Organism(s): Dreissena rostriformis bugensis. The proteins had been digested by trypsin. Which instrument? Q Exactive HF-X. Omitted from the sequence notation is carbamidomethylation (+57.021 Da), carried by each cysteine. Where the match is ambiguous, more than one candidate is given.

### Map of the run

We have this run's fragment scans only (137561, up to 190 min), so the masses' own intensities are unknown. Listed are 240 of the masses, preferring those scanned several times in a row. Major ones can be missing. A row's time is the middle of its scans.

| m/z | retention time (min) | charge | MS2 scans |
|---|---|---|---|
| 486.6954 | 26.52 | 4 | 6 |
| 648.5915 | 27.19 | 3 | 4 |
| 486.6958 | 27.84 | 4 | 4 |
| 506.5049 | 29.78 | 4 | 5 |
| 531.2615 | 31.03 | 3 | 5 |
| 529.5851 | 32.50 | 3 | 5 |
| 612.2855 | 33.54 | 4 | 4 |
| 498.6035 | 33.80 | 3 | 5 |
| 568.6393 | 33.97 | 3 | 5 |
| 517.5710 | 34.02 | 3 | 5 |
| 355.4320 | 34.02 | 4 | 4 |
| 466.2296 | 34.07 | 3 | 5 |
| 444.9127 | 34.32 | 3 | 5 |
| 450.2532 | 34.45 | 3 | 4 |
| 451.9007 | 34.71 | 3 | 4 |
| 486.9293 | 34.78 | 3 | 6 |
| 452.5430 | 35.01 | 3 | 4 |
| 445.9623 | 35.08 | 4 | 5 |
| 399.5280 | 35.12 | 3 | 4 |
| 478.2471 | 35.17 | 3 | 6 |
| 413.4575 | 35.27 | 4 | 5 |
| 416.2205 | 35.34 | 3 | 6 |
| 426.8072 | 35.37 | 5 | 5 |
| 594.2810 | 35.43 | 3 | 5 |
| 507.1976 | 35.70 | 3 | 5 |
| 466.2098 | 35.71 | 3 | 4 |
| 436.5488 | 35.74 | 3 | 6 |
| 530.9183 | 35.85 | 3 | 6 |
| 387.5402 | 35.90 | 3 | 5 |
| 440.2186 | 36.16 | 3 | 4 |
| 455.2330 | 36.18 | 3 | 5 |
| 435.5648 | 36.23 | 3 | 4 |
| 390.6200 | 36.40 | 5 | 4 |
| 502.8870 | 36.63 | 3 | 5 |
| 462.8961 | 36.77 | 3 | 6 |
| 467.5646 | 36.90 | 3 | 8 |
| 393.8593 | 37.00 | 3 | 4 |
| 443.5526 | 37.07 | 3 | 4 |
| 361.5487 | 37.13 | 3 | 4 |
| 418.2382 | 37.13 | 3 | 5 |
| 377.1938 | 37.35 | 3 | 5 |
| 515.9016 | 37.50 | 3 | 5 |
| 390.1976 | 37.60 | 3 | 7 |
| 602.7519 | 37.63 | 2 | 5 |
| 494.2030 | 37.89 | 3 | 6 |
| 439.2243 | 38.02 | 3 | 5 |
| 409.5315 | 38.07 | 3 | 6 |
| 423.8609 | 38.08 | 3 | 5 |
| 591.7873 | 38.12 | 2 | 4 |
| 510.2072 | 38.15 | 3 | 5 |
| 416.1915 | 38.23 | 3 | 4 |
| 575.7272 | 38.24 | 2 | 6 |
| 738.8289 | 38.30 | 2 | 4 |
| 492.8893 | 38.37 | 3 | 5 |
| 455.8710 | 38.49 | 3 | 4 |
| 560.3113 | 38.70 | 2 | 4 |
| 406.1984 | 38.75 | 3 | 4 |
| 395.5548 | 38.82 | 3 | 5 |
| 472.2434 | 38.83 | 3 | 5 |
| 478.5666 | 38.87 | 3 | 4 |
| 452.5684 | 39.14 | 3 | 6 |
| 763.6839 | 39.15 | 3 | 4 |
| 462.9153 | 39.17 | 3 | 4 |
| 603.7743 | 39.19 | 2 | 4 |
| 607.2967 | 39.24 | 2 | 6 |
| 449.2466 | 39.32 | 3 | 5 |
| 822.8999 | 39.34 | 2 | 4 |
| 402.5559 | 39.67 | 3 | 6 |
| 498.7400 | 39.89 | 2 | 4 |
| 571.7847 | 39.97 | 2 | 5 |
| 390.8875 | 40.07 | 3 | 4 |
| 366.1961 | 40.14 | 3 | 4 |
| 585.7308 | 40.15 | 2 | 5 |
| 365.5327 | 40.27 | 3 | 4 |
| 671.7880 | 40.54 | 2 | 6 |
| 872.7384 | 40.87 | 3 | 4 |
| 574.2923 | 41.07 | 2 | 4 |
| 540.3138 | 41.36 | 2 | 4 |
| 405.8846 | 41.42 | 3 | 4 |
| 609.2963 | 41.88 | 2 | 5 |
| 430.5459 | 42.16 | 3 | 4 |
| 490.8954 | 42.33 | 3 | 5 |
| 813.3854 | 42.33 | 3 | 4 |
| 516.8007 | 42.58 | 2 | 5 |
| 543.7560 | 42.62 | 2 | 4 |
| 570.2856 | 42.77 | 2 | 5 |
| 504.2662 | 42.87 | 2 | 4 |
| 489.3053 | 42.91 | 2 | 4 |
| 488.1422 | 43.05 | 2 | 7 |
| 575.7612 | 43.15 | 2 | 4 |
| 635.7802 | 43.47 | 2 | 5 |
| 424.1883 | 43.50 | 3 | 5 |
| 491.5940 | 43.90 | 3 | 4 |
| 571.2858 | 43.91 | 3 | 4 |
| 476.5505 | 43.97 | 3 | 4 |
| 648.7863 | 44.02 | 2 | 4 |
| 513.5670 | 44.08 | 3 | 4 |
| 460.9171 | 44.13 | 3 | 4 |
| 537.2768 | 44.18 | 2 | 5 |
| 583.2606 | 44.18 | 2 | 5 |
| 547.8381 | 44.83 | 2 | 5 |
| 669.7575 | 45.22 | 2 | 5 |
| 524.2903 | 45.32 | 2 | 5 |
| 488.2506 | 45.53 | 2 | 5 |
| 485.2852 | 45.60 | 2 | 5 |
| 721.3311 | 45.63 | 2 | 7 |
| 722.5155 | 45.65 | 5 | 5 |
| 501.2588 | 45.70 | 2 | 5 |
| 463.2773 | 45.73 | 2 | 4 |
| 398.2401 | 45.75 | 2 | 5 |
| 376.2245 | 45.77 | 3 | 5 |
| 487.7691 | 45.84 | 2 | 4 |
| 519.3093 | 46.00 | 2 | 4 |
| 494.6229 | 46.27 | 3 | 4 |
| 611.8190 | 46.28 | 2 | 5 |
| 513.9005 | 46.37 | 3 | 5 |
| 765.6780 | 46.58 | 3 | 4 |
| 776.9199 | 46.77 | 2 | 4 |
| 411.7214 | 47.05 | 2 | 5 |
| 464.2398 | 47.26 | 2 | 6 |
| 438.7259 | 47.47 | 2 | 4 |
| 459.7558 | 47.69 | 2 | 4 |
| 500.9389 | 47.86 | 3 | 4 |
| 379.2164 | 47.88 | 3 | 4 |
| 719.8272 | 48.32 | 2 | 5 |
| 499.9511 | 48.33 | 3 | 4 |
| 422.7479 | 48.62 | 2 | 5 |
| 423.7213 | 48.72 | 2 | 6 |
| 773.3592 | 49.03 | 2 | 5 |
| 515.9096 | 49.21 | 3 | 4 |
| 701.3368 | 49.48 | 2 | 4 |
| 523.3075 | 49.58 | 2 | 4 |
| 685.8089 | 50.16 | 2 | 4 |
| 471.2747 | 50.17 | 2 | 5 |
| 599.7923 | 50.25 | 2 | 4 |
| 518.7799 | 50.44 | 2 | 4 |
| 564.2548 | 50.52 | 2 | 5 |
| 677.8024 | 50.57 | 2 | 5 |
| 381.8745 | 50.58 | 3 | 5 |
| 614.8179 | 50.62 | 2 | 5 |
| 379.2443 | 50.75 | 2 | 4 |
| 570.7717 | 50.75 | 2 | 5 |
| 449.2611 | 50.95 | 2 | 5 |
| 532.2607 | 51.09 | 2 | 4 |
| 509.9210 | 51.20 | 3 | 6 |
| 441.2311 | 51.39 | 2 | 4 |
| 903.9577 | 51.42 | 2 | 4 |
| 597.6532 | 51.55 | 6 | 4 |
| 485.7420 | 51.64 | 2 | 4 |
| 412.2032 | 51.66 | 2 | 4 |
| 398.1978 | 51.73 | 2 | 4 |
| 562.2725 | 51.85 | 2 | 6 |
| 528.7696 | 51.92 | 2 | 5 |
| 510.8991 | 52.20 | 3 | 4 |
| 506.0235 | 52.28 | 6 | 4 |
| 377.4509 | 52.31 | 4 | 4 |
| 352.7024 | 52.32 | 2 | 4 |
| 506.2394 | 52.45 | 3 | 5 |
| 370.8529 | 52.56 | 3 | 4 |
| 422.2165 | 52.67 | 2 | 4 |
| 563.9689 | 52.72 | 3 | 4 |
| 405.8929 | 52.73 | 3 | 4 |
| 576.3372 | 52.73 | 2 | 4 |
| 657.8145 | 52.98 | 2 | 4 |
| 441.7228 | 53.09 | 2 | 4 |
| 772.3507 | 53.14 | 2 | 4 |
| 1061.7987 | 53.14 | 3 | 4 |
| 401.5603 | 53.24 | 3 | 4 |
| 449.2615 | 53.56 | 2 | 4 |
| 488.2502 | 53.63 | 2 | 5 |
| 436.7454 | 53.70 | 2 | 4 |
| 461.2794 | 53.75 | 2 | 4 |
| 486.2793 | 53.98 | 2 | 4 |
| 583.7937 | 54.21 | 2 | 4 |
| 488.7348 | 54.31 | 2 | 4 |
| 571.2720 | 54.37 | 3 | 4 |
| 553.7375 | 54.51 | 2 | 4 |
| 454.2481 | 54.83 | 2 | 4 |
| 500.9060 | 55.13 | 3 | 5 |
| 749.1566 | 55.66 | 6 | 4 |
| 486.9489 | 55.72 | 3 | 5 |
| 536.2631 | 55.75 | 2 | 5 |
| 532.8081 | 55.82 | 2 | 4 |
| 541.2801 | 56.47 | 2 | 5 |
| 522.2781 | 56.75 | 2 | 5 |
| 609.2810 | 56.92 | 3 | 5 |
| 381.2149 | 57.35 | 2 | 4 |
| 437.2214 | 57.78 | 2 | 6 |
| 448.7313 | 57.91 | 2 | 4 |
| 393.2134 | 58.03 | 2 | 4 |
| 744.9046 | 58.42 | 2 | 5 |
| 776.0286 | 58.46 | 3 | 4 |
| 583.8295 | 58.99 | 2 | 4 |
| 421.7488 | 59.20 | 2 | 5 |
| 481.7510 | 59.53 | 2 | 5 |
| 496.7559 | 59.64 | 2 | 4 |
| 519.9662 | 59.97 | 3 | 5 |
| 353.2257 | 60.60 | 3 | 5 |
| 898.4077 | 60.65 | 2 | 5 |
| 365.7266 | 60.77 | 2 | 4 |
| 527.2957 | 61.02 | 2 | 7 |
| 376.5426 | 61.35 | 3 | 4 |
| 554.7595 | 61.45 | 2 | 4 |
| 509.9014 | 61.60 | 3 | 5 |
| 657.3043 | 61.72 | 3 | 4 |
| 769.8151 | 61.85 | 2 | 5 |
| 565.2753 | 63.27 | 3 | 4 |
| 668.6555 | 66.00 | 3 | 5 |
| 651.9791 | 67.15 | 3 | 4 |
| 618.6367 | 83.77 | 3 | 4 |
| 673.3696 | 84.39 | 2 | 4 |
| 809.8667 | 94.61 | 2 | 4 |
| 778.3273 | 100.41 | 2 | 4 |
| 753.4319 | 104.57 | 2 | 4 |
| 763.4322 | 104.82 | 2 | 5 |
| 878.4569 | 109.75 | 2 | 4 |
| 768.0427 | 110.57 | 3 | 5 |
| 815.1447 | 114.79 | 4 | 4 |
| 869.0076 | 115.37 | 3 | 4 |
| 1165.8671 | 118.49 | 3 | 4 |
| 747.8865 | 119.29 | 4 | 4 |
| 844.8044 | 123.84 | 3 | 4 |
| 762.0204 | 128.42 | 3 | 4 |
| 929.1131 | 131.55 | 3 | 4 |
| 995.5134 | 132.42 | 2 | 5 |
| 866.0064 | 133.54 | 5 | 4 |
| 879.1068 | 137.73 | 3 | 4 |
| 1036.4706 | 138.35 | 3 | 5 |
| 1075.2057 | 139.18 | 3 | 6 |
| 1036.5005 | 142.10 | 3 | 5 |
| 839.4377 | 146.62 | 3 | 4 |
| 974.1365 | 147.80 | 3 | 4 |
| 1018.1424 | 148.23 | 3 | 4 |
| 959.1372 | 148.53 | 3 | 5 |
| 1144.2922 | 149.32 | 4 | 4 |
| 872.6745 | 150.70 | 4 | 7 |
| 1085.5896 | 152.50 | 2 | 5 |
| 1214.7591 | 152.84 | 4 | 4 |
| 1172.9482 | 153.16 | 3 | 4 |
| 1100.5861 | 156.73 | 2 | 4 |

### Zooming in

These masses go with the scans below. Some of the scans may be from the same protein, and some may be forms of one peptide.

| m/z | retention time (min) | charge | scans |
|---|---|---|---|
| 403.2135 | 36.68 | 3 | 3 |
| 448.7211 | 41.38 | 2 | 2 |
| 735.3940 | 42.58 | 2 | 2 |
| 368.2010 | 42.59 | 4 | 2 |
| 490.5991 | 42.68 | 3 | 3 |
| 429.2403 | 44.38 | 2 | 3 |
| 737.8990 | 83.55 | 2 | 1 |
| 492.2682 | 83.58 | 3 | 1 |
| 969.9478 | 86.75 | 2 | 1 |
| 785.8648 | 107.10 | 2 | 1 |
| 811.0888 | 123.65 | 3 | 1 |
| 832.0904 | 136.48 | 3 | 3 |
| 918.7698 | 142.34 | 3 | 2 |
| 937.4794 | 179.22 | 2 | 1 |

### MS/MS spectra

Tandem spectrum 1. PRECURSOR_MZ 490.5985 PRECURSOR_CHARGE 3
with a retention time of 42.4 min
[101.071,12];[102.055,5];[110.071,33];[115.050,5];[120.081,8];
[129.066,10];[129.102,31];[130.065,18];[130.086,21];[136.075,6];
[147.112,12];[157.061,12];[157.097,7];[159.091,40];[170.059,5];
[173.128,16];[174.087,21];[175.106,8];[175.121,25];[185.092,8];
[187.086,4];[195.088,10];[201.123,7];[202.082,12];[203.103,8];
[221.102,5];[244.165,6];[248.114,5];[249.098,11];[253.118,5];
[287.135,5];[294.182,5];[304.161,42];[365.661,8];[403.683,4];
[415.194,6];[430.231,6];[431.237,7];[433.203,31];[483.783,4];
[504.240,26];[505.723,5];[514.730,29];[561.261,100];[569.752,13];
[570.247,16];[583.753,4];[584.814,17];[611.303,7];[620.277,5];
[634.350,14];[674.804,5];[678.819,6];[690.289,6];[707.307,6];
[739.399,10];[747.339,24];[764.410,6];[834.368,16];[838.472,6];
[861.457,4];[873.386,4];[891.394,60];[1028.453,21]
Peak annotations:
- y1, 147.112
- y2, 294.182
- y5, 611.303
- y6, 739.399
- y7, 838.472
- y8^2, 483.783
- y10^2, 584.814
- y11^2, 634.350
- b2, 203.103
- y1-H2O, 129.102
- y1-NH3, 130.086
- b2-H2O, 185.092
- a2, 175.106
- F immonium, 120.081
Candidate: TTVSDKVKDTTFK - 99%
Protein: Uncharacterized protein (DPMN_000739, A0A9D4MH89, Dreissena polymorpha)

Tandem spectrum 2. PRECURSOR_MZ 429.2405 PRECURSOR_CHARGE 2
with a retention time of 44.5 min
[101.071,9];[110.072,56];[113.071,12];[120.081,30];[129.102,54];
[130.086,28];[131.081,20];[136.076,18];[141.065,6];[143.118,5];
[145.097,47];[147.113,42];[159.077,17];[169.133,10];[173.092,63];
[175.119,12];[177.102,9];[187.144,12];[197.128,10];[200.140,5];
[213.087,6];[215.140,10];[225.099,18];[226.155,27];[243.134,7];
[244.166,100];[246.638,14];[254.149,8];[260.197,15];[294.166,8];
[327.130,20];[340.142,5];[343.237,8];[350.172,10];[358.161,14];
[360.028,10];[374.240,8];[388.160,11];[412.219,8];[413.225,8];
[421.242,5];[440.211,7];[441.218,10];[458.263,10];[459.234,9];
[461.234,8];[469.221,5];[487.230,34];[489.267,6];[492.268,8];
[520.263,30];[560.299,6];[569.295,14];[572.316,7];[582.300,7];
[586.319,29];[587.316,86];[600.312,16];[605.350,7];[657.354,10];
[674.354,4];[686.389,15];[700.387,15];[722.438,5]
Peak annotations:
- y1, 147.113
- y2, 260.197
- y3, 374.240
- y4, 489.267
- y5, 586.319
- b2, 173.092
- y1-H2O, 129.102
- y1-NH3, 130.086
- y5-NH3, 569.295
- b3-H2O, 254.149
- a2, 145.097
- a3, 244.166
- int PDN, 327.130
- int PDNL, 440.211
Candidate: TAVPDNLK - 99%
Protein: Uncharacterized protein (DPMN_000739, A0A9D4MH89, Dreissena polymorpha)

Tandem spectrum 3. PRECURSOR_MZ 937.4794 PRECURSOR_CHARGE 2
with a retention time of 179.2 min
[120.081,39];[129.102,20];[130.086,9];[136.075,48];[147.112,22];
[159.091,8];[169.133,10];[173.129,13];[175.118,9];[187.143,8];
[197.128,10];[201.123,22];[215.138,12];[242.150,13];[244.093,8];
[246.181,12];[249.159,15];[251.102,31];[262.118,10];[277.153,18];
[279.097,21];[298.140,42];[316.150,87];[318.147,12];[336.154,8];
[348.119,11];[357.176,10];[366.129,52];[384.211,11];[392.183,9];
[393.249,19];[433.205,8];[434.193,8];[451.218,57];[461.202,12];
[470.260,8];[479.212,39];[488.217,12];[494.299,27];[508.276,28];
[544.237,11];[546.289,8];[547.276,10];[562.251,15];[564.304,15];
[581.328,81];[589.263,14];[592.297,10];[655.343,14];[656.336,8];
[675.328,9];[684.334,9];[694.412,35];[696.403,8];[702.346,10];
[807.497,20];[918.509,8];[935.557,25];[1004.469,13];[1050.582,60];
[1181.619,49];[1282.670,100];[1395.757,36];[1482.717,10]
Peak annotations:
- y1, 147.112
- y2, 246.181
- y3, 393.249
- y4, 494.299
- y10, 1181.619
- y11, 1282.670
- y12, 1395.757
- b2, 201.123
- b3, 316.150
- b4, 479.212
- b5, 592.297
- y1-H2O, 129.102
- y1-NH3, 130.086
- b3-H2O, 298.140
- b4-H2O, 461.202
- b6-H2O, 675.328
- a2, 173.129
- a4, 451.218
- a5, 564.304
- int LT-CO, 187.143
- int LT-H2O, 197.128
- int LT, 215.138
- int QL, 242.150
- int DQ, 244.093
- int YL-CO, 249.159
- int DY-CO, 251.102
- int YL, 277.153
- int DY, 279.097
- int SDY-H2O, 348.119
- int DQL, 357.176
- int SDY, 366.129
- int DYL, 392.183
- int DQLI, 470.260
- F immonium, 120.081
- Y immonium, 136.075
Candidate: LSDYLTM[+15.9949]DQLIATFVK - 99%
Protein: alpha-L-fucosidase (DPMN_120771, A0A9D4GP93, Dreissena polymorpha)

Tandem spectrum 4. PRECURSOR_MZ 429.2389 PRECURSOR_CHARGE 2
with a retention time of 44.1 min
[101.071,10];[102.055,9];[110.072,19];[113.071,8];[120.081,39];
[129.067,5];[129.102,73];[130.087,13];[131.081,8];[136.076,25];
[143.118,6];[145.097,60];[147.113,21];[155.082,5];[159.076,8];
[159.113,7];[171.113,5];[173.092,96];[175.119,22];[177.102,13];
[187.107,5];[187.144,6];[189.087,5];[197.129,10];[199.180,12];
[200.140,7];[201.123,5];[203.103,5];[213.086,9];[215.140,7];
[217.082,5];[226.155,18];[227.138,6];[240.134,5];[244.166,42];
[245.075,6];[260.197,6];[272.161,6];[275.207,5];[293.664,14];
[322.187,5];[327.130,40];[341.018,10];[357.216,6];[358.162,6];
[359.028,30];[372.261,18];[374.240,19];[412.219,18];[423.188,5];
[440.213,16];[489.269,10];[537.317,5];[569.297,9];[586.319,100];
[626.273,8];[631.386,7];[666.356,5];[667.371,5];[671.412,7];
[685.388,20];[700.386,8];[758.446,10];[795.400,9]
The same precursor as scan 2 and at about the same time. Recurring here: scan 2's b2, y1, y2, y3, y4 and y5.
Peak annotations:
- y1, 147.113
- y2, 260.197
- y3, 374.240
- y4, 489.269
- y5, 586.319
- y5^2, 293.664
- y6, 685.388
- b2, 173.092
- b3, 272.161
- y1-H2O, 129.102
- y1-NH3, 130.087
- y3-NH3, 357.216
- y5-NH3, 569.297
- y6-H2O, 667.371
- b2-H2O, 155.082
- a2, 145.097
- a3, 244.166
- int AV-CO, 143.118
- int AV, 171.113
- int VP, 197.129
- int PD, 213.086
- int PDN, 327.130
- int PDNL, 440.213
Candidate: TAVPDNLK - 99%
Protein: Uncharacterized protein (DPMN_000739, A0A9D4MH89, Dreissena polymorpha)

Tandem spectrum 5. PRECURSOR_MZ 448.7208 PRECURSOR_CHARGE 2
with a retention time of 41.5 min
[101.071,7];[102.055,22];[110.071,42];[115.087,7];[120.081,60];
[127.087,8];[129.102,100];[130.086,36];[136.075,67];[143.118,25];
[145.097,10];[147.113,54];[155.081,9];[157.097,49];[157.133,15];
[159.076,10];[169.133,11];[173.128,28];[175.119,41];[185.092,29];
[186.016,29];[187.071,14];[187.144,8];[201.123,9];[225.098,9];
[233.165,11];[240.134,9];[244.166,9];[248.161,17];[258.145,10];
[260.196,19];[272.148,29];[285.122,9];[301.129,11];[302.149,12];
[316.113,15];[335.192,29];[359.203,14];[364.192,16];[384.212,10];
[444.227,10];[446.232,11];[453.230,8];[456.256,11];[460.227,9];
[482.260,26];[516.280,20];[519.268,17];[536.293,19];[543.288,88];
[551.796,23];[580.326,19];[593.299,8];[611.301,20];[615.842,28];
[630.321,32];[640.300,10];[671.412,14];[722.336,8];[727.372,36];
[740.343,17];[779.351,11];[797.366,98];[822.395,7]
Peak annotations:
- y1, 147.113
- y2, 248.161
- y3, 335.192
- y4, 482.260
- y5, 611.301
- y6, 740.343
- y7, 797.366
- b2, 157.097
- y1-NH3, 130.086
- y6-H2O, 722.336
- y7-H2O, 779.351
- a2, 129.102
- a3, 258.145
- int GEE, 316.113
- E immonium, 102.055
- F immonium, 120.081
Candidate: VGEEFSTK - 99%
Protein: Uncharacterized protein (DPMN_000739, A0A9D4MH89, Dreissena polymorpha)

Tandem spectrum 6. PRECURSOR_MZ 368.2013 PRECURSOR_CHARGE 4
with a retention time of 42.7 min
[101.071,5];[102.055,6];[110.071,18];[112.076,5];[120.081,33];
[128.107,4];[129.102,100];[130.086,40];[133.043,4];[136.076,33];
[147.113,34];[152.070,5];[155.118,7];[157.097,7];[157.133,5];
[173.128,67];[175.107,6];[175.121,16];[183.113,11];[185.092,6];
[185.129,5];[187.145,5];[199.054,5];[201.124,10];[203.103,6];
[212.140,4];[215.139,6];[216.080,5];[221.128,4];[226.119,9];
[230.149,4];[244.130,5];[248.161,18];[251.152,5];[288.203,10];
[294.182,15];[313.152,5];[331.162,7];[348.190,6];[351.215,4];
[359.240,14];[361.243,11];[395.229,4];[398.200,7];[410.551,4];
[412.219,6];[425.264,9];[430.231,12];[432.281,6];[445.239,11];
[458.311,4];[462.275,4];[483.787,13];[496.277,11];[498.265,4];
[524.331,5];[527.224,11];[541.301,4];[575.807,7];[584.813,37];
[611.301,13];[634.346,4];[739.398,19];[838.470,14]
The same neutral mass as scan 1, at another charge and at about the same time. Shared peaks include that scan's y1, y2, y5, y6, y7, y8^2, y10^2 and y11^2.
Peak annotations:
- y1, 147.113
- y2, 294.182
- y3, 395.229
- y4, 496.277
- y5, 611.301
- y6, 739.398
- y7, 838.470
- y8^2, 483.787
- y9^2, 541.301
- y10^2, 584.813
- y11^2, 634.346
- b2, 203.103
- y1-H2O, 129.102
- y1-NH3, 130.086
- y10-H2O^2, 575.807
- b2-H2O, 185.092
- a2, 175.107
- int SDK-H2O, 313.152
- int SDK, 331.162
- int VSDK, 430.231
- F immonium, 120.081
Candidate: TTVSDKVKDTTFK - 99%
Protein: Uncharacterized protein (DPMN_000739, A0A9D4MH89, Dreissena polymorpha)

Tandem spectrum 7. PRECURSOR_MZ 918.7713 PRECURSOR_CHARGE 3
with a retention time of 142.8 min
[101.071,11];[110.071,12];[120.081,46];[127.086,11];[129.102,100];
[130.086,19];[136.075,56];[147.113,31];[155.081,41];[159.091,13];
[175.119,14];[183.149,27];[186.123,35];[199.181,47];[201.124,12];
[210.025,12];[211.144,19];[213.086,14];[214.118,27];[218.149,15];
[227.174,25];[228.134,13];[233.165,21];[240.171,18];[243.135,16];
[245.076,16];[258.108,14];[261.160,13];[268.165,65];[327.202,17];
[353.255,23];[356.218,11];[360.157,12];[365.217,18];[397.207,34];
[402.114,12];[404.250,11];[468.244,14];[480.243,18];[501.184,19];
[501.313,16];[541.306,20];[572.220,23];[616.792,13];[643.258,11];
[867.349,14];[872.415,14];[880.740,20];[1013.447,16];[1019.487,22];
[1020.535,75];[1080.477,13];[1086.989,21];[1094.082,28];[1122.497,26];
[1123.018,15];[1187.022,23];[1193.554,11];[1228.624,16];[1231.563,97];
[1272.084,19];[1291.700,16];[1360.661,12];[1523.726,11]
Peak annotations:
- y1, 147.113
- y2, 218.149
- y3, 365.217
- y4, 480.243
- y7, 872.415
- y8, 1019.487
- y16^2, 1013.447
- y17^2, 1086.989
- y18^2, 1122.497
- y19^2, 1187.022
- y21^2, 1272.084
- y22^3, 880.740
- b2, 211.144
- b3, 268.165
- b11, 1231.563
- y1-H2O, 129.102
- y1-NH3, 130.086
- y2-NH3, 201.124
- a2, 183.149
- a3, 240.171
- int PDF, 360.157
- int PGLE, 397.207
- int PGLEA, 468.244
- Q immonium, 101.071
- F immonium, 120.081
- Y immonium, 136.075
Candidate: LPGLEAFMQEN[+0.9840]YKPDFTYQDFAK isolated at M+1 - 70%; alternatively LPGLEAFMQ[+0.9840]ENYKPDFTYQDFAK isolated at M+1 - 20%
Protein: alpha-L-fucosidase (DPMN_120771, A0A9D4GP93, Dreissena polymorpha)

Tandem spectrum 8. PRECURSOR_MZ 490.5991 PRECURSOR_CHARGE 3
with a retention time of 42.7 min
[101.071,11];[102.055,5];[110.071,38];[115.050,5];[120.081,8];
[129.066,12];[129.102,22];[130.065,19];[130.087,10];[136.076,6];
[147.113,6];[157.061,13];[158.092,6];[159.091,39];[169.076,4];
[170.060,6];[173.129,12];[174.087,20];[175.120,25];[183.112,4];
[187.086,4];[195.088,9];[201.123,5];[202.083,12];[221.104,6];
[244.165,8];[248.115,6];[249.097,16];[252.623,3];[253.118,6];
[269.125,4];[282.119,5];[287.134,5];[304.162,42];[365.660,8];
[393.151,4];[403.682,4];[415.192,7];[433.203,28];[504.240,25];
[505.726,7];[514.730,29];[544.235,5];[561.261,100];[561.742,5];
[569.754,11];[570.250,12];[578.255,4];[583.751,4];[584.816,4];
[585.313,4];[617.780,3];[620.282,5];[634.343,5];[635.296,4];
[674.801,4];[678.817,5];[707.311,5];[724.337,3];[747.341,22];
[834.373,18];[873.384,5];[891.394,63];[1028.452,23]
Same neutral mass as scan 6, in a different charge state and at about the same time. Recurring here: that scan's y1, y10^2 and y11^2.
Peak annotations:
- y1, 147.113
- y10^2, 584.816
- y11^2, 634.343
- y1-H2O, 129.102
- y1-NH3, 130.087
- F immonium, 120.081
- y10^2 M+1, 585.313
Candidate: TTVSDKVKDTTFK - 75%
Protein: Uncharacterized protein (DPMN_000739, A0A9D4MH89, Dreissena polymorpha), if the peptide is right

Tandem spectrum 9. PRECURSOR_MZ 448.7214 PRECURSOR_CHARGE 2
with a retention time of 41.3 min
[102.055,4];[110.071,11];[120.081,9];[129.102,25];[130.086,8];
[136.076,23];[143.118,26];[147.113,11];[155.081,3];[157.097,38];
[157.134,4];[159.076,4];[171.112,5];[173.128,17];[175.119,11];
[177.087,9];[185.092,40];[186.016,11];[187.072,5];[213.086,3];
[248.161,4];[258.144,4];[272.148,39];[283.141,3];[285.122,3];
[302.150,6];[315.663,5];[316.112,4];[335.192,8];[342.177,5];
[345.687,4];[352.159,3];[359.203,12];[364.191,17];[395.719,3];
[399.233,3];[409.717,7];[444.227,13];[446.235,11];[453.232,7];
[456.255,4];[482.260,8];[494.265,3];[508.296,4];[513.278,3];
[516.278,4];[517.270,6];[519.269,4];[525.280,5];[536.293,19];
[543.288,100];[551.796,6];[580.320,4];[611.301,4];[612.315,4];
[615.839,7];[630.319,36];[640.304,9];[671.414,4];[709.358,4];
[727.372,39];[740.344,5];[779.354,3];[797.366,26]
The same precursor as scan 5 and at about the same time. The peaks in common include that scan's b2, y1, y2, y3, y4, y5, y6 and y7.
Peak annotations:
- y1, 147.113
- y2, 248.161
- y3, 335.192
- y4, 482.260
- y5, 611.301
- y6, 740.344
- y7, 797.366
- b2, 157.097
- y1-NH3, 130.086
- y7-H2O, 779.354
- a2, 129.102
- a3, 258.144
- int GEE, 316.112
- E immonium, 102.055
- F immonium, 120.081
Candidate: VGEEFSTK - 99%
Protein: Uncharacterized protein (DPMN_000739, A0A9D4MH89, Dreissena polymorpha)

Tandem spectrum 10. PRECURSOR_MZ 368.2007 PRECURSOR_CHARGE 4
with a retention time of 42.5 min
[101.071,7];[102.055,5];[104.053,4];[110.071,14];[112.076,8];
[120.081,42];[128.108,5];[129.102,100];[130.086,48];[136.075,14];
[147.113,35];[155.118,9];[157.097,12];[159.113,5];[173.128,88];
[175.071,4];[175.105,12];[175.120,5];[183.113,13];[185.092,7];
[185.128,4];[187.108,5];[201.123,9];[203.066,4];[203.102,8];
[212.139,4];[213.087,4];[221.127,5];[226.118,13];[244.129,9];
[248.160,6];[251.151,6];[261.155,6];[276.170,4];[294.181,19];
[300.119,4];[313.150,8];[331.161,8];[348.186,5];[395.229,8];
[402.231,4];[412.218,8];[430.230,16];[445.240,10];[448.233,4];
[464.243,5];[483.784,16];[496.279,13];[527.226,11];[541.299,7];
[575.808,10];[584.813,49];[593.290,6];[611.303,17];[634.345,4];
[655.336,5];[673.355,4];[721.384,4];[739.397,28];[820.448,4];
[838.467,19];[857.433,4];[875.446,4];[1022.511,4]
Same neutral mass as scan 1, at another charge and at about the same time. The peaks in common include that scan's y1, y2, y5, y6, y7, y8^2, y10^2 and y11^2.
Peak annotations:
- y1, 147.113
- y2, 294.181
- y3, 395.229
- y4, 496.279
- y5, 611.303
- y6, 739.397
- y7, 838.467
- y8^2, 483.784
- y9^2, 541.299
- y10^2, 584.813
- y11^2, 634.345
- b2, 203.102
- y1-H2O, 129.102
- y1-NH3, 130.086
- y2-H2O, 276.170
- y5-H2O, 593.290
- y6-H2O, 721.384
- y7-H2O, 820.448
- y10-H2O^2, 575.808
- b2-H2O, 185.092
- a2, 175.105
- int VS-CO, 159.113
- int TV-CO, 173.128
- int SD-CO, 175.071
- int TV-H2O, 183.113
- int VS, 187.108
- int TV, 201.123
- int SD, 203.066
- int DK, 244.129
- int SDK-H2O, 313.150
- int SDK, 331.161
- int VSDK, 430.230
- F immonium, 120.081
Candidate: TTVSDKVKDTTFK - 99%
Protein: Uncharacterized protein (DPMN_000739, A0A9D4MH89, Dreissena polymorpha)

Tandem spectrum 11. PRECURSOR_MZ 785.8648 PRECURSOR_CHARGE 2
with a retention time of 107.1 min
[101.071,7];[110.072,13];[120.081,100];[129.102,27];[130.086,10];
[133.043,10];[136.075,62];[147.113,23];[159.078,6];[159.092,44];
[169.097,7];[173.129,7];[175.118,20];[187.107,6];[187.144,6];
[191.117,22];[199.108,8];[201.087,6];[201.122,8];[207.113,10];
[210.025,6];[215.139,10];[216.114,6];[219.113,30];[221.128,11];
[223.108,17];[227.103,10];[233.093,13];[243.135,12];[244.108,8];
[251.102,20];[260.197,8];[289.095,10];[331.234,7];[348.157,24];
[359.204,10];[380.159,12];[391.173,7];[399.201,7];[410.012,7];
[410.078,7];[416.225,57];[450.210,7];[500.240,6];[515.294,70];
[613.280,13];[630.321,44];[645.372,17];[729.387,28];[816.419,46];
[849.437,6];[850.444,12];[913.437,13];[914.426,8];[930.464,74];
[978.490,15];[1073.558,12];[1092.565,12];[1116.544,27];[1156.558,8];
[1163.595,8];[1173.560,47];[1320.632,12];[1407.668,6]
Peak annotations:
- y1, 175.118
- y3, 359.204
- y4, 416.225
- y5, 515.294
- y6, 630.321
- y7, 729.387
- y8, 816.419
- y9, 930.464
- y10, 1116.544
- y11, 1173.560
- y12, 1320.632
- y13, 1407.668
- b2, 251.102
- y4-NH3, 399.201
- y9-NH3, 913.437
- b2-H2O, 233.093
- b3-H2O, 380.159
- a2, 223.108
- int SV-H2O, 169.097
- int SV, 187.107
- int GW-CO, 216.114
- int GW, 244.108
- int FGW, 391.173
- F immonium, 120.081
- Y immonium, 136.075
- W immonium, 159.092
Candidate: YSFGWNSVDVGPSR - 99%
Protein: alpha-L-fucosidase (DPMN_120771, A0A9D4GP93, Dreissena polymorpha)

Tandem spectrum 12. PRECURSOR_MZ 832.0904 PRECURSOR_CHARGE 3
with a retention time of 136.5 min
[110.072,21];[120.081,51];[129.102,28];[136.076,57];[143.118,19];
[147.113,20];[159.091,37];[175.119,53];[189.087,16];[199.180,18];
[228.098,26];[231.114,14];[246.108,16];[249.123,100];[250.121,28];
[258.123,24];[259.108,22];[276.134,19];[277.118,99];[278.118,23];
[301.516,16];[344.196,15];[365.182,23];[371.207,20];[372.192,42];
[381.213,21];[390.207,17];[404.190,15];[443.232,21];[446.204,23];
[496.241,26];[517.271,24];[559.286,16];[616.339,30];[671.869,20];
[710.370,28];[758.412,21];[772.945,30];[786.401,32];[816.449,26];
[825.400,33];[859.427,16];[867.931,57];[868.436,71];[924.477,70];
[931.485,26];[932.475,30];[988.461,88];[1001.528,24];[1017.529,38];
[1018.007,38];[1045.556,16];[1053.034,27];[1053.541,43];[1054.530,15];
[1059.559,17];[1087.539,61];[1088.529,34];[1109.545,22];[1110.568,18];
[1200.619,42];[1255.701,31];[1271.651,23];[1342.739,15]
Peak annotations:
- y1, 175.119
- y3, 404.190
- y4, 517.271
- y5, 616.339
- y7, 816.449
- y8, 931.485
- y9, 1059.559
- y11, 1255.701
- y12, 1342.739
- y12^2, 671.869
- y14^2, 786.401
- y15^2, 867.931
- y16^2, 924.477
- y17^2, 1017.529
- y18^2, 1053.034
- b2, 277.118
- b3, 390.207
- y15-NH3^2, 859.427
- b2-H2O, 259.108
- b3-H2O, 372.192
- b4-H2O, 443.232
- a2, 249.123
- int AW, 258.123
- int IAW, 371.207
- F immonium, 120.081
- Y immonium, 136.076
- W immonium, 159.091
- y15^2 M+1, 868.436
- y18^2 M+1, 1053.541
Candidate: EFIAWLYNDSPVKDTVVINDR - 99%
Protein: alpha-L-fucosidase (DPMN_120771, A0A9D4GP93, Dreissena polymorpha)

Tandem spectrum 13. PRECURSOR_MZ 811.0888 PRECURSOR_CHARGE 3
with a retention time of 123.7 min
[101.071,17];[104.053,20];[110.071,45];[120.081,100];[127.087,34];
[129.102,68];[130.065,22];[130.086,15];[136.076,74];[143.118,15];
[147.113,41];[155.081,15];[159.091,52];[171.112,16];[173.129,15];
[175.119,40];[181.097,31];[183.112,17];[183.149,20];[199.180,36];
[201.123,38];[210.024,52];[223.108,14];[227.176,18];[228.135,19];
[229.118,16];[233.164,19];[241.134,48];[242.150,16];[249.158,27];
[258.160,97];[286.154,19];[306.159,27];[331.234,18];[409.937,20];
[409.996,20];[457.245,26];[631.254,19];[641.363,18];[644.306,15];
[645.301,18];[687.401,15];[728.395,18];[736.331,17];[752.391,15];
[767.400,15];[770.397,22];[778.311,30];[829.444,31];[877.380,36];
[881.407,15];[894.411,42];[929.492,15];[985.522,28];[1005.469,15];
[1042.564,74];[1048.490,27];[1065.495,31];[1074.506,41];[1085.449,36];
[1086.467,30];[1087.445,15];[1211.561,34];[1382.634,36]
Peak annotations:
- y1, 147.113
- y3, 457.245
- y6, 728.395
- y7, 829.444
- y9, 985.522
- y10, 1042.564
- b2, 229.118
- b7, 770.397
- y1-H2O, 129.102
- y1-NH3, 130.086
- b7-H2O, 752.391
- a2, 201.123
- Q immonium, 101.071
- M immonium, 104.053
- F immonium, 120.081
- Y immonium, 136.076
Candidate: EVKGDQLVSTMTVGGVTATVYFK isolated at M+1 - 90%
Protein: Uncharacterized protein (DPMN_000739, A0A9D4MH89, Dreissena polymorpha)

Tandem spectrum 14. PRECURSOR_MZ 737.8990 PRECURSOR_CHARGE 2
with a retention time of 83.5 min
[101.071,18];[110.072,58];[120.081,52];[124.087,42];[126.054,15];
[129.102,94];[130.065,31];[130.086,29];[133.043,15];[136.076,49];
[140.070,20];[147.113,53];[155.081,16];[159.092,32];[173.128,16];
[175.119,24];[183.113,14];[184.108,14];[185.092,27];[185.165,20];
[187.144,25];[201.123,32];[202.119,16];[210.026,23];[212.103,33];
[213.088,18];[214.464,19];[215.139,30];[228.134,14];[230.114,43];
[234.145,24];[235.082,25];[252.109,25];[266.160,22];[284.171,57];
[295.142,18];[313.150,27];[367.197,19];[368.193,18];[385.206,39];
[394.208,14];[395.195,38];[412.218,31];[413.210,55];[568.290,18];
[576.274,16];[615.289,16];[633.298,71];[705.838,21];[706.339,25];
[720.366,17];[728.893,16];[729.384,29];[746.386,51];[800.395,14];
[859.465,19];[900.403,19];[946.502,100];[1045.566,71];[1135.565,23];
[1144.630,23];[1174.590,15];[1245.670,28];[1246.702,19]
Peak annotations:
- y1, 147.113
- y2, 284.171
- y3, 413.210
- y4, 576.274
- y5, 633.298
- y6, 746.386
- y7, 859.465
- y8, 946.502
- y9, 1045.566
- y10, 1144.630
- y11, 1245.670
- b2, 230.114
- y1-H2O, 129.102
- y1-NH3, 130.086
- y2-H2O, 266.160
- y5-H2O, 615.289
- b2-H2O, 212.103
- b2-NH3, 213.088
- b3-H2O, 313.150
- b4-H2O, 412.218
- b11-NH3, 1174.590
- a1, 101.071
- a2, 202.119
- precursor-H2O^2, 728.893
- precursor-NH3^2, 729.384
- int TV-CO, 173.128
- int TV-H2O, 183.113
- int TV, 201.123
- H immonium, 110.072
- Y immonium, 136.076
Candidate: QTTVVSLLGYEHK - 99%
Protein: alpha-L-fucosidase (DPMN_120771, A0A9D4GP93, Dreissena polymorpha)

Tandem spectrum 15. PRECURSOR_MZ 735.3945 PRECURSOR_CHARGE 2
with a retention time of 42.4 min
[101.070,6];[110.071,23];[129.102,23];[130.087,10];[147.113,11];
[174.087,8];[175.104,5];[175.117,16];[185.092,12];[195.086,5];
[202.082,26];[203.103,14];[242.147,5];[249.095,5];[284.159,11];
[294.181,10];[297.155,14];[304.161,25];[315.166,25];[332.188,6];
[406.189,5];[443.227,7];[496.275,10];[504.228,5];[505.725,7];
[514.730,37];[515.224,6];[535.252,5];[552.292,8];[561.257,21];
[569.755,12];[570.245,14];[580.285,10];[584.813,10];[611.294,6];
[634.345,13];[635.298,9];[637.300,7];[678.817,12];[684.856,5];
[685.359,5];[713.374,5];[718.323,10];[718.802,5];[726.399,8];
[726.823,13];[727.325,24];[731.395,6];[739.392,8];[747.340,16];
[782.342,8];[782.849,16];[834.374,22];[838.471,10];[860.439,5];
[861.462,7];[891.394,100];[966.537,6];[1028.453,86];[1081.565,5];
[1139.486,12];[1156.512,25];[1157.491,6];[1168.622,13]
The same neutral mass as scan 10, at another charge and at about the same time. Shared peaks include scan 10's y1, y2, y4, y5, y6, y7, y10^2 and y11^2.
Peak annotations:
- y1, 147.113
- y2, 294.181
- y4, 496.275
- y5, 611.294
- y6, 739.392
- y7, 838.471
- y10, 1168.622
- y10^2, 584.813
- y11^2, 634.345
- b2, 203.103
- b5, 504.228
- b7, 731.395
- y1-H2O, 129.102
- y1-NH3, 130.087
- b2-H2O, 185.092
- b3-H2O, 284.159
- b7-H2O, 713.374
- b11-NH3^2, 580.285
- a2, 175.104
- precursor-H2O^2, 726.399
Candidate: TTVSDKVKDTTFK - 99%
Protein: Uncharacterized protein (DPMN_000739, A0A9D4MH89, Dreissena polymorpha)

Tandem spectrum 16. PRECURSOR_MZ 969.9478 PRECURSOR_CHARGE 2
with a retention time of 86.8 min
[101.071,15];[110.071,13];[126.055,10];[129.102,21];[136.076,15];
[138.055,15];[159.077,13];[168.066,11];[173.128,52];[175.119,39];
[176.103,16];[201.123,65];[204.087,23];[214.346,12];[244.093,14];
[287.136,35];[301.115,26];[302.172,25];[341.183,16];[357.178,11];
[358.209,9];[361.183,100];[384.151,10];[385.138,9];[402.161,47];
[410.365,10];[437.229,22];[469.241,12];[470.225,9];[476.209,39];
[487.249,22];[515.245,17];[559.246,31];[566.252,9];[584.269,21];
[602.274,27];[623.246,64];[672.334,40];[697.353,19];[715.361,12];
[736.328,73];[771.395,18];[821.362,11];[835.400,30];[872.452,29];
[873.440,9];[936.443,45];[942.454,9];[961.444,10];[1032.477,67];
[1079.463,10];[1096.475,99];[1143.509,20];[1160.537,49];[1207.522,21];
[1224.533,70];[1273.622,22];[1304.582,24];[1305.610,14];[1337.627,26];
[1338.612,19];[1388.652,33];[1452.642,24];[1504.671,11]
Peak annotations:
- y1, 175.119
- y3, 361.183
- y6, 736.328
- y7, 835.400
- y8, 936.443
- y9, 1096.475
- y10, 1224.533
- y11, 1337.627
- y12, 1452.642
- b2, 201.123
- b3, 302.172
- b5, 487.249
- b6, 602.274
- b7, 715.361
- y2-NH3, 287.136
- b4-H2O, 341.183
- b5-H2O, 469.241
- b5-NH3, 470.225
- b6-H2O, 584.269
- b7-H2O, 697.353
- a2, 173.128
- precursor-NH3^2, 961.444
- int TG, 159.077
- int QD, 244.093
- int GQD, 301.115
- int QDL, 357.178
- int TGQD, 402.161
- Q immonium, 101.071
Candidate: SLTGQDLQCTVTME[+14.0157]GER - 85%
Protein: Uncharacterized protein (DPMN_000739, A0A9D4MH89, Dreissena polymorpha)

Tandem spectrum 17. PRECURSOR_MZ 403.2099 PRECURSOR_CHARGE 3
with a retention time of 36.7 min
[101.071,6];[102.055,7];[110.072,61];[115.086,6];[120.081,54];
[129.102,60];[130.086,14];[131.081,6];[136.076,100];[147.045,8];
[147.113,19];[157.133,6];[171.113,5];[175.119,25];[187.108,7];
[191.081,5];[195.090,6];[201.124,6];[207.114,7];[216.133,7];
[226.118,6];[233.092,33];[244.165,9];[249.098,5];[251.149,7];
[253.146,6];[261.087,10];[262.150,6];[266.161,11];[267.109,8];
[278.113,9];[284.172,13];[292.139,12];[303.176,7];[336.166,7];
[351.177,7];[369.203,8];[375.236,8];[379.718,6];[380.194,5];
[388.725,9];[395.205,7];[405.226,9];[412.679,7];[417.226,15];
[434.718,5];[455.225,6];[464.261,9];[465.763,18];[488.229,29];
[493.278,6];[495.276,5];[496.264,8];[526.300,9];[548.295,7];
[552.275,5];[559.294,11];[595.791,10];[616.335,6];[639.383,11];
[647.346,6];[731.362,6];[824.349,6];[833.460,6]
Peak annotations:
- y1, 147.113
- y2, 284.172
- y3^2, 207.114
- y4, 526.300
- y5, 639.383
- y6^2, 388.725
- y7, 833.460
- y8^2, 465.763
- b2, 278.113
- y1-H2O, 129.102
- y1-NH3, 130.086
- y2-H2O, 266.161
- y3-H2O, 395.205
- y6-H2O^2, 379.718
- b2-NH3, 261.087
- int PGH, 292.139
- int IEH, 380.194
- int PGHL, 405.226
- int HLIE, 493.278
- E immonium, 102.055
- H immonium, 110.072
- Y immonium, 136.076
Candidate: YNPGHLIEHK - 99%
Protein: alpha-L-fucosidase (DPMN_120771, A0A9D4GP93, Dreissena polymorpha)

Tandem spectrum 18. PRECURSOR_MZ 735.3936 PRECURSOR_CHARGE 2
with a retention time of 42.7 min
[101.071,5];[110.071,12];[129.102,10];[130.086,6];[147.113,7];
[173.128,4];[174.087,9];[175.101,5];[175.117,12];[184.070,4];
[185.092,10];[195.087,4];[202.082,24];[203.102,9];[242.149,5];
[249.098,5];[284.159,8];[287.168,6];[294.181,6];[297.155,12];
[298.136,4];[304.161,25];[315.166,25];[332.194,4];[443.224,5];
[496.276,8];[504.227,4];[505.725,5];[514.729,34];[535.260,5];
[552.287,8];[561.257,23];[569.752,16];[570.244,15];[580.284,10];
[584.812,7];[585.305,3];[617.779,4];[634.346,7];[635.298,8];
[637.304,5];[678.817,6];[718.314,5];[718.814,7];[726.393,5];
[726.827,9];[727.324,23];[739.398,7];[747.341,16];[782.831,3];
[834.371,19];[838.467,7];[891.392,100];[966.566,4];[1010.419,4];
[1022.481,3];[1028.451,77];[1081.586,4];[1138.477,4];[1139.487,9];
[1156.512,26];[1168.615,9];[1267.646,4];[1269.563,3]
Same neutral mass as scan 1, at another charge and at about the same time. The peaks in common include scan 1's b2, y1, y2, y6, y7, y10^2 and y11^2.
Peak annotations:
- y1, 147.113
- y2, 294.181
- y4, 496.276
- y6, 739.398
- y7, 838.467
- y8, 966.566
- y9, 1081.586
- y10, 1168.615
- y10^2, 584.812
- y11^2, 634.346
- b2, 203.102
- b5, 504.227
- y1-H2O, 129.102
- y1-NH3, 130.086
- b2-H2O, 185.092
- b3-H2O, 284.159
- precursor-H2O^2, 726.393
Candidate: TTVSDKVKDTTFK - 90%
Protein: Uncharacterized protein (DPMN_000739, A0A9D4MH89, Dreissena polymorpha)

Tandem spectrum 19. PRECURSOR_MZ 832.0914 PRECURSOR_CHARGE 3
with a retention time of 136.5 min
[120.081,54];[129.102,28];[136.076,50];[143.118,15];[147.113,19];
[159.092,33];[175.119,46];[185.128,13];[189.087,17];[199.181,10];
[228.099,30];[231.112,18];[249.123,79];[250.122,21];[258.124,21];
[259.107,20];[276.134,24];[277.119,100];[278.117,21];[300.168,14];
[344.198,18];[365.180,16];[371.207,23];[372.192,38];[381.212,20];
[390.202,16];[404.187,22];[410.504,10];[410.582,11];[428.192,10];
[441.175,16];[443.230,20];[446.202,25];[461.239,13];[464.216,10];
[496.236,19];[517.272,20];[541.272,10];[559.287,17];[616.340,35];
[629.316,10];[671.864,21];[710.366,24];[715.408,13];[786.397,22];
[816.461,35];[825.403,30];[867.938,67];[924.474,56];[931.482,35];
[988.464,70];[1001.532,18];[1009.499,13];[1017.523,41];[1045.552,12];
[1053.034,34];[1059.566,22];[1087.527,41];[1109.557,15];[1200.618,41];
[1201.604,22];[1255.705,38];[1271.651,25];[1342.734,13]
The same precursor as scan 12 and at about the same time. Recurring here: that scan's y11, y12, y12^2, y14^2, y15^2, y16^2, y17^2 and y18^2.
Peak annotations:
- y1, 175.119
- y3, 404.187
- y4, 517.272
- y5, 616.340
- y6, 715.408
- y7, 816.461
- y8, 931.482
- y9, 1059.566
- y11, 1255.705
- y12, 1342.734
- y12^2, 671.864
- y14^2, 786.397
- y15^2, 867.938
- y16^2, 924.474
- y17^2, 1017.523
- y18^2, 1053.034
- y19^2, 1109.557
- b2, 277.119
- b3, 390.202
- b4, 461.239
- b2-H2O, 259.107
- b3-H2O, 372.192
- b4-H2O, 443.230
- b5-H2O, 629.316
- a2, 249.123
- int IA, 185.128
- int AW, 258.124
- int WL, 300.168
- int IAW, 371.207
- F immonium, 120.081
- Y immonium, 136.076
- W immonium, 159.092
Candidate: EFIAWLYNDSPVKDTVVINDR - 99%
Protein: alpha-L-fucosidase (DPMN_120771, A0A9D4GP93, Dreissena polymorpha)

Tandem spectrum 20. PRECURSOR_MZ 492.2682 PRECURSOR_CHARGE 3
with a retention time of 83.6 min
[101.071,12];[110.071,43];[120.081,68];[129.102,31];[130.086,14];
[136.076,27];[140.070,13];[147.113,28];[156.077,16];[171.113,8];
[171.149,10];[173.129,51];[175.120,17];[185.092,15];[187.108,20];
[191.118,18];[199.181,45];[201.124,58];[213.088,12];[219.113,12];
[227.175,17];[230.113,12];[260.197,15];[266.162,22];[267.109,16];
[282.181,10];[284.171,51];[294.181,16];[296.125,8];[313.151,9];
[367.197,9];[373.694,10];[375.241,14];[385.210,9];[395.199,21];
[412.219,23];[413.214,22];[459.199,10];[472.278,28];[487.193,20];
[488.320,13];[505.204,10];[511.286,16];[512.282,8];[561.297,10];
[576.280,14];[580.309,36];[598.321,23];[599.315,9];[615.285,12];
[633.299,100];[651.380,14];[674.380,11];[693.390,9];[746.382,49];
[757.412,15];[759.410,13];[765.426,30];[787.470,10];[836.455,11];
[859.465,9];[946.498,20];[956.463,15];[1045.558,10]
The same neutral mass as scan 14, in a different charge state and at about the same time. Recurring here: scan 14's y2, y3, y4, y5, y6, y7, y8 and y9.
Peak annotations:
- y1, 147.113
- y2, 284.171
- y3, 413.214
- y4, 576.280
- y5, 633.299
- y6, 746.382
- y6^2, 373.694
- y7, 859.465
- y8, 946.498
- y9, 1045.558
- b2, 230.113
- y1-H2O, 129.102
- y1-NH3, 130.086
- y2-H2O, 266.162
- y3-H2O, 395.199
- y5-H2O, 615.285
- b2-NH3, 213.088
- b3-H2O, 313.151
- b4-H2O, 412.219
- b5-H2O, 511.286
- b6-H2O, 598.321
- a1, 101.071
- int LG, 171.113
- int TV-CO, 173.129
- int VS, 187.108
- int LL-CO, 199.181
- int TV, 201.124
- int LL, 227.175
- int EH, 267.109
- int GYEH, 487.193
- H immonium, 110.071
- Y immonium, 136.076
Candidate: QTTVVSLLGYEHK - 99%
Protein: alpha-L-fucosidase (DPMN_120771, A0A9D4GP93, Dreissena polymorpha)

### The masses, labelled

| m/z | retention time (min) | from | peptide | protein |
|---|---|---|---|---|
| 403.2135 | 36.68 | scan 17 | YNPGHLIEHK | alpha-L-fucosidase (A0A9D4GP93) |
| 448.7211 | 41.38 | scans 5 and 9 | VGEEFSTK | Uncharacterized protein (A0A9D4MH89) |
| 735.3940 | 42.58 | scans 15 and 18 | TTVSDKVKDTTFK | Uncharacterized protein (A0A9D4MH89) |
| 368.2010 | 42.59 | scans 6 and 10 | TTVSDKVKDTTFK | Uncharacterized protein (A0A9D4MH89) |
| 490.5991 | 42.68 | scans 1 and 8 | TTVSDKVKDTTFK | Uncharacterized protein (A0A9D4MH89) |
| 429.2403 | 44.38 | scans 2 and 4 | TAVPDNLK | Uncharacterized protein (A0A9D4MH89) |
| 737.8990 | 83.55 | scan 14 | QTTVVSLLGYEHK | alpha-L-fucosidase (A0A9D4GP93) |
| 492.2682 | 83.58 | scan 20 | QTTVVSLLGYEHK | alpha-L-fucosidase (A0A9D4GP93) |
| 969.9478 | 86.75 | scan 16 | SLTGQDLQCTVTME[+14.0157]GER | Uncharacterized protein (A0A9D4MH89) |
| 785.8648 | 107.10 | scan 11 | YSFGWNSVDVGPSR | alpha-L-fucosidase (A0A9D4GP93) |
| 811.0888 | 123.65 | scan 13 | EVKGDQLVSTMTVGGVTATVYFK isolated at M+1 | Uncharacterized protein (A0A9D4MH89) |
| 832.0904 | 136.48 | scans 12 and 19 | EFIAWLYNDSPVKDTVVINDR | alpha-L-fucosidase (A0A9D4GP93) |
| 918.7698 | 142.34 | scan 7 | LPGLEAFMQEN[+0.9840]YKPDFTYQDFAK isolated at M+1 (uncertain) | alpha-L-fucosidase (A0A9D4GP93) |
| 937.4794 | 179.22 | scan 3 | LSDYLTM[+15.9949]DQLIATFVK | alpha-L-fucosidase (A0A9D4GP93) |

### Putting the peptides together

- Scans 1, 2, 4, 5, 6, 9, 10, 13, 15, 16 and 18: 5 peptides of Uncharacterized protein (DPMN_000739, A0A9D4MH89, Dreissena polymorpha). These scans cover residues 23-30, 53-90 and 107-129 of its 131 residues. Scan 8 may belong here too.
- Scans 3, 7, 11, 12, 14, 17, 19 and 20: 6 peptides of alpha-L-fucosidase (DPMN_120771, A0A9D4GP93, Dreissena polymorpha). These scans cover residues 76-98, 139-152, 235-255, 274-283, 303-318 and 413-425 of its 492 residues.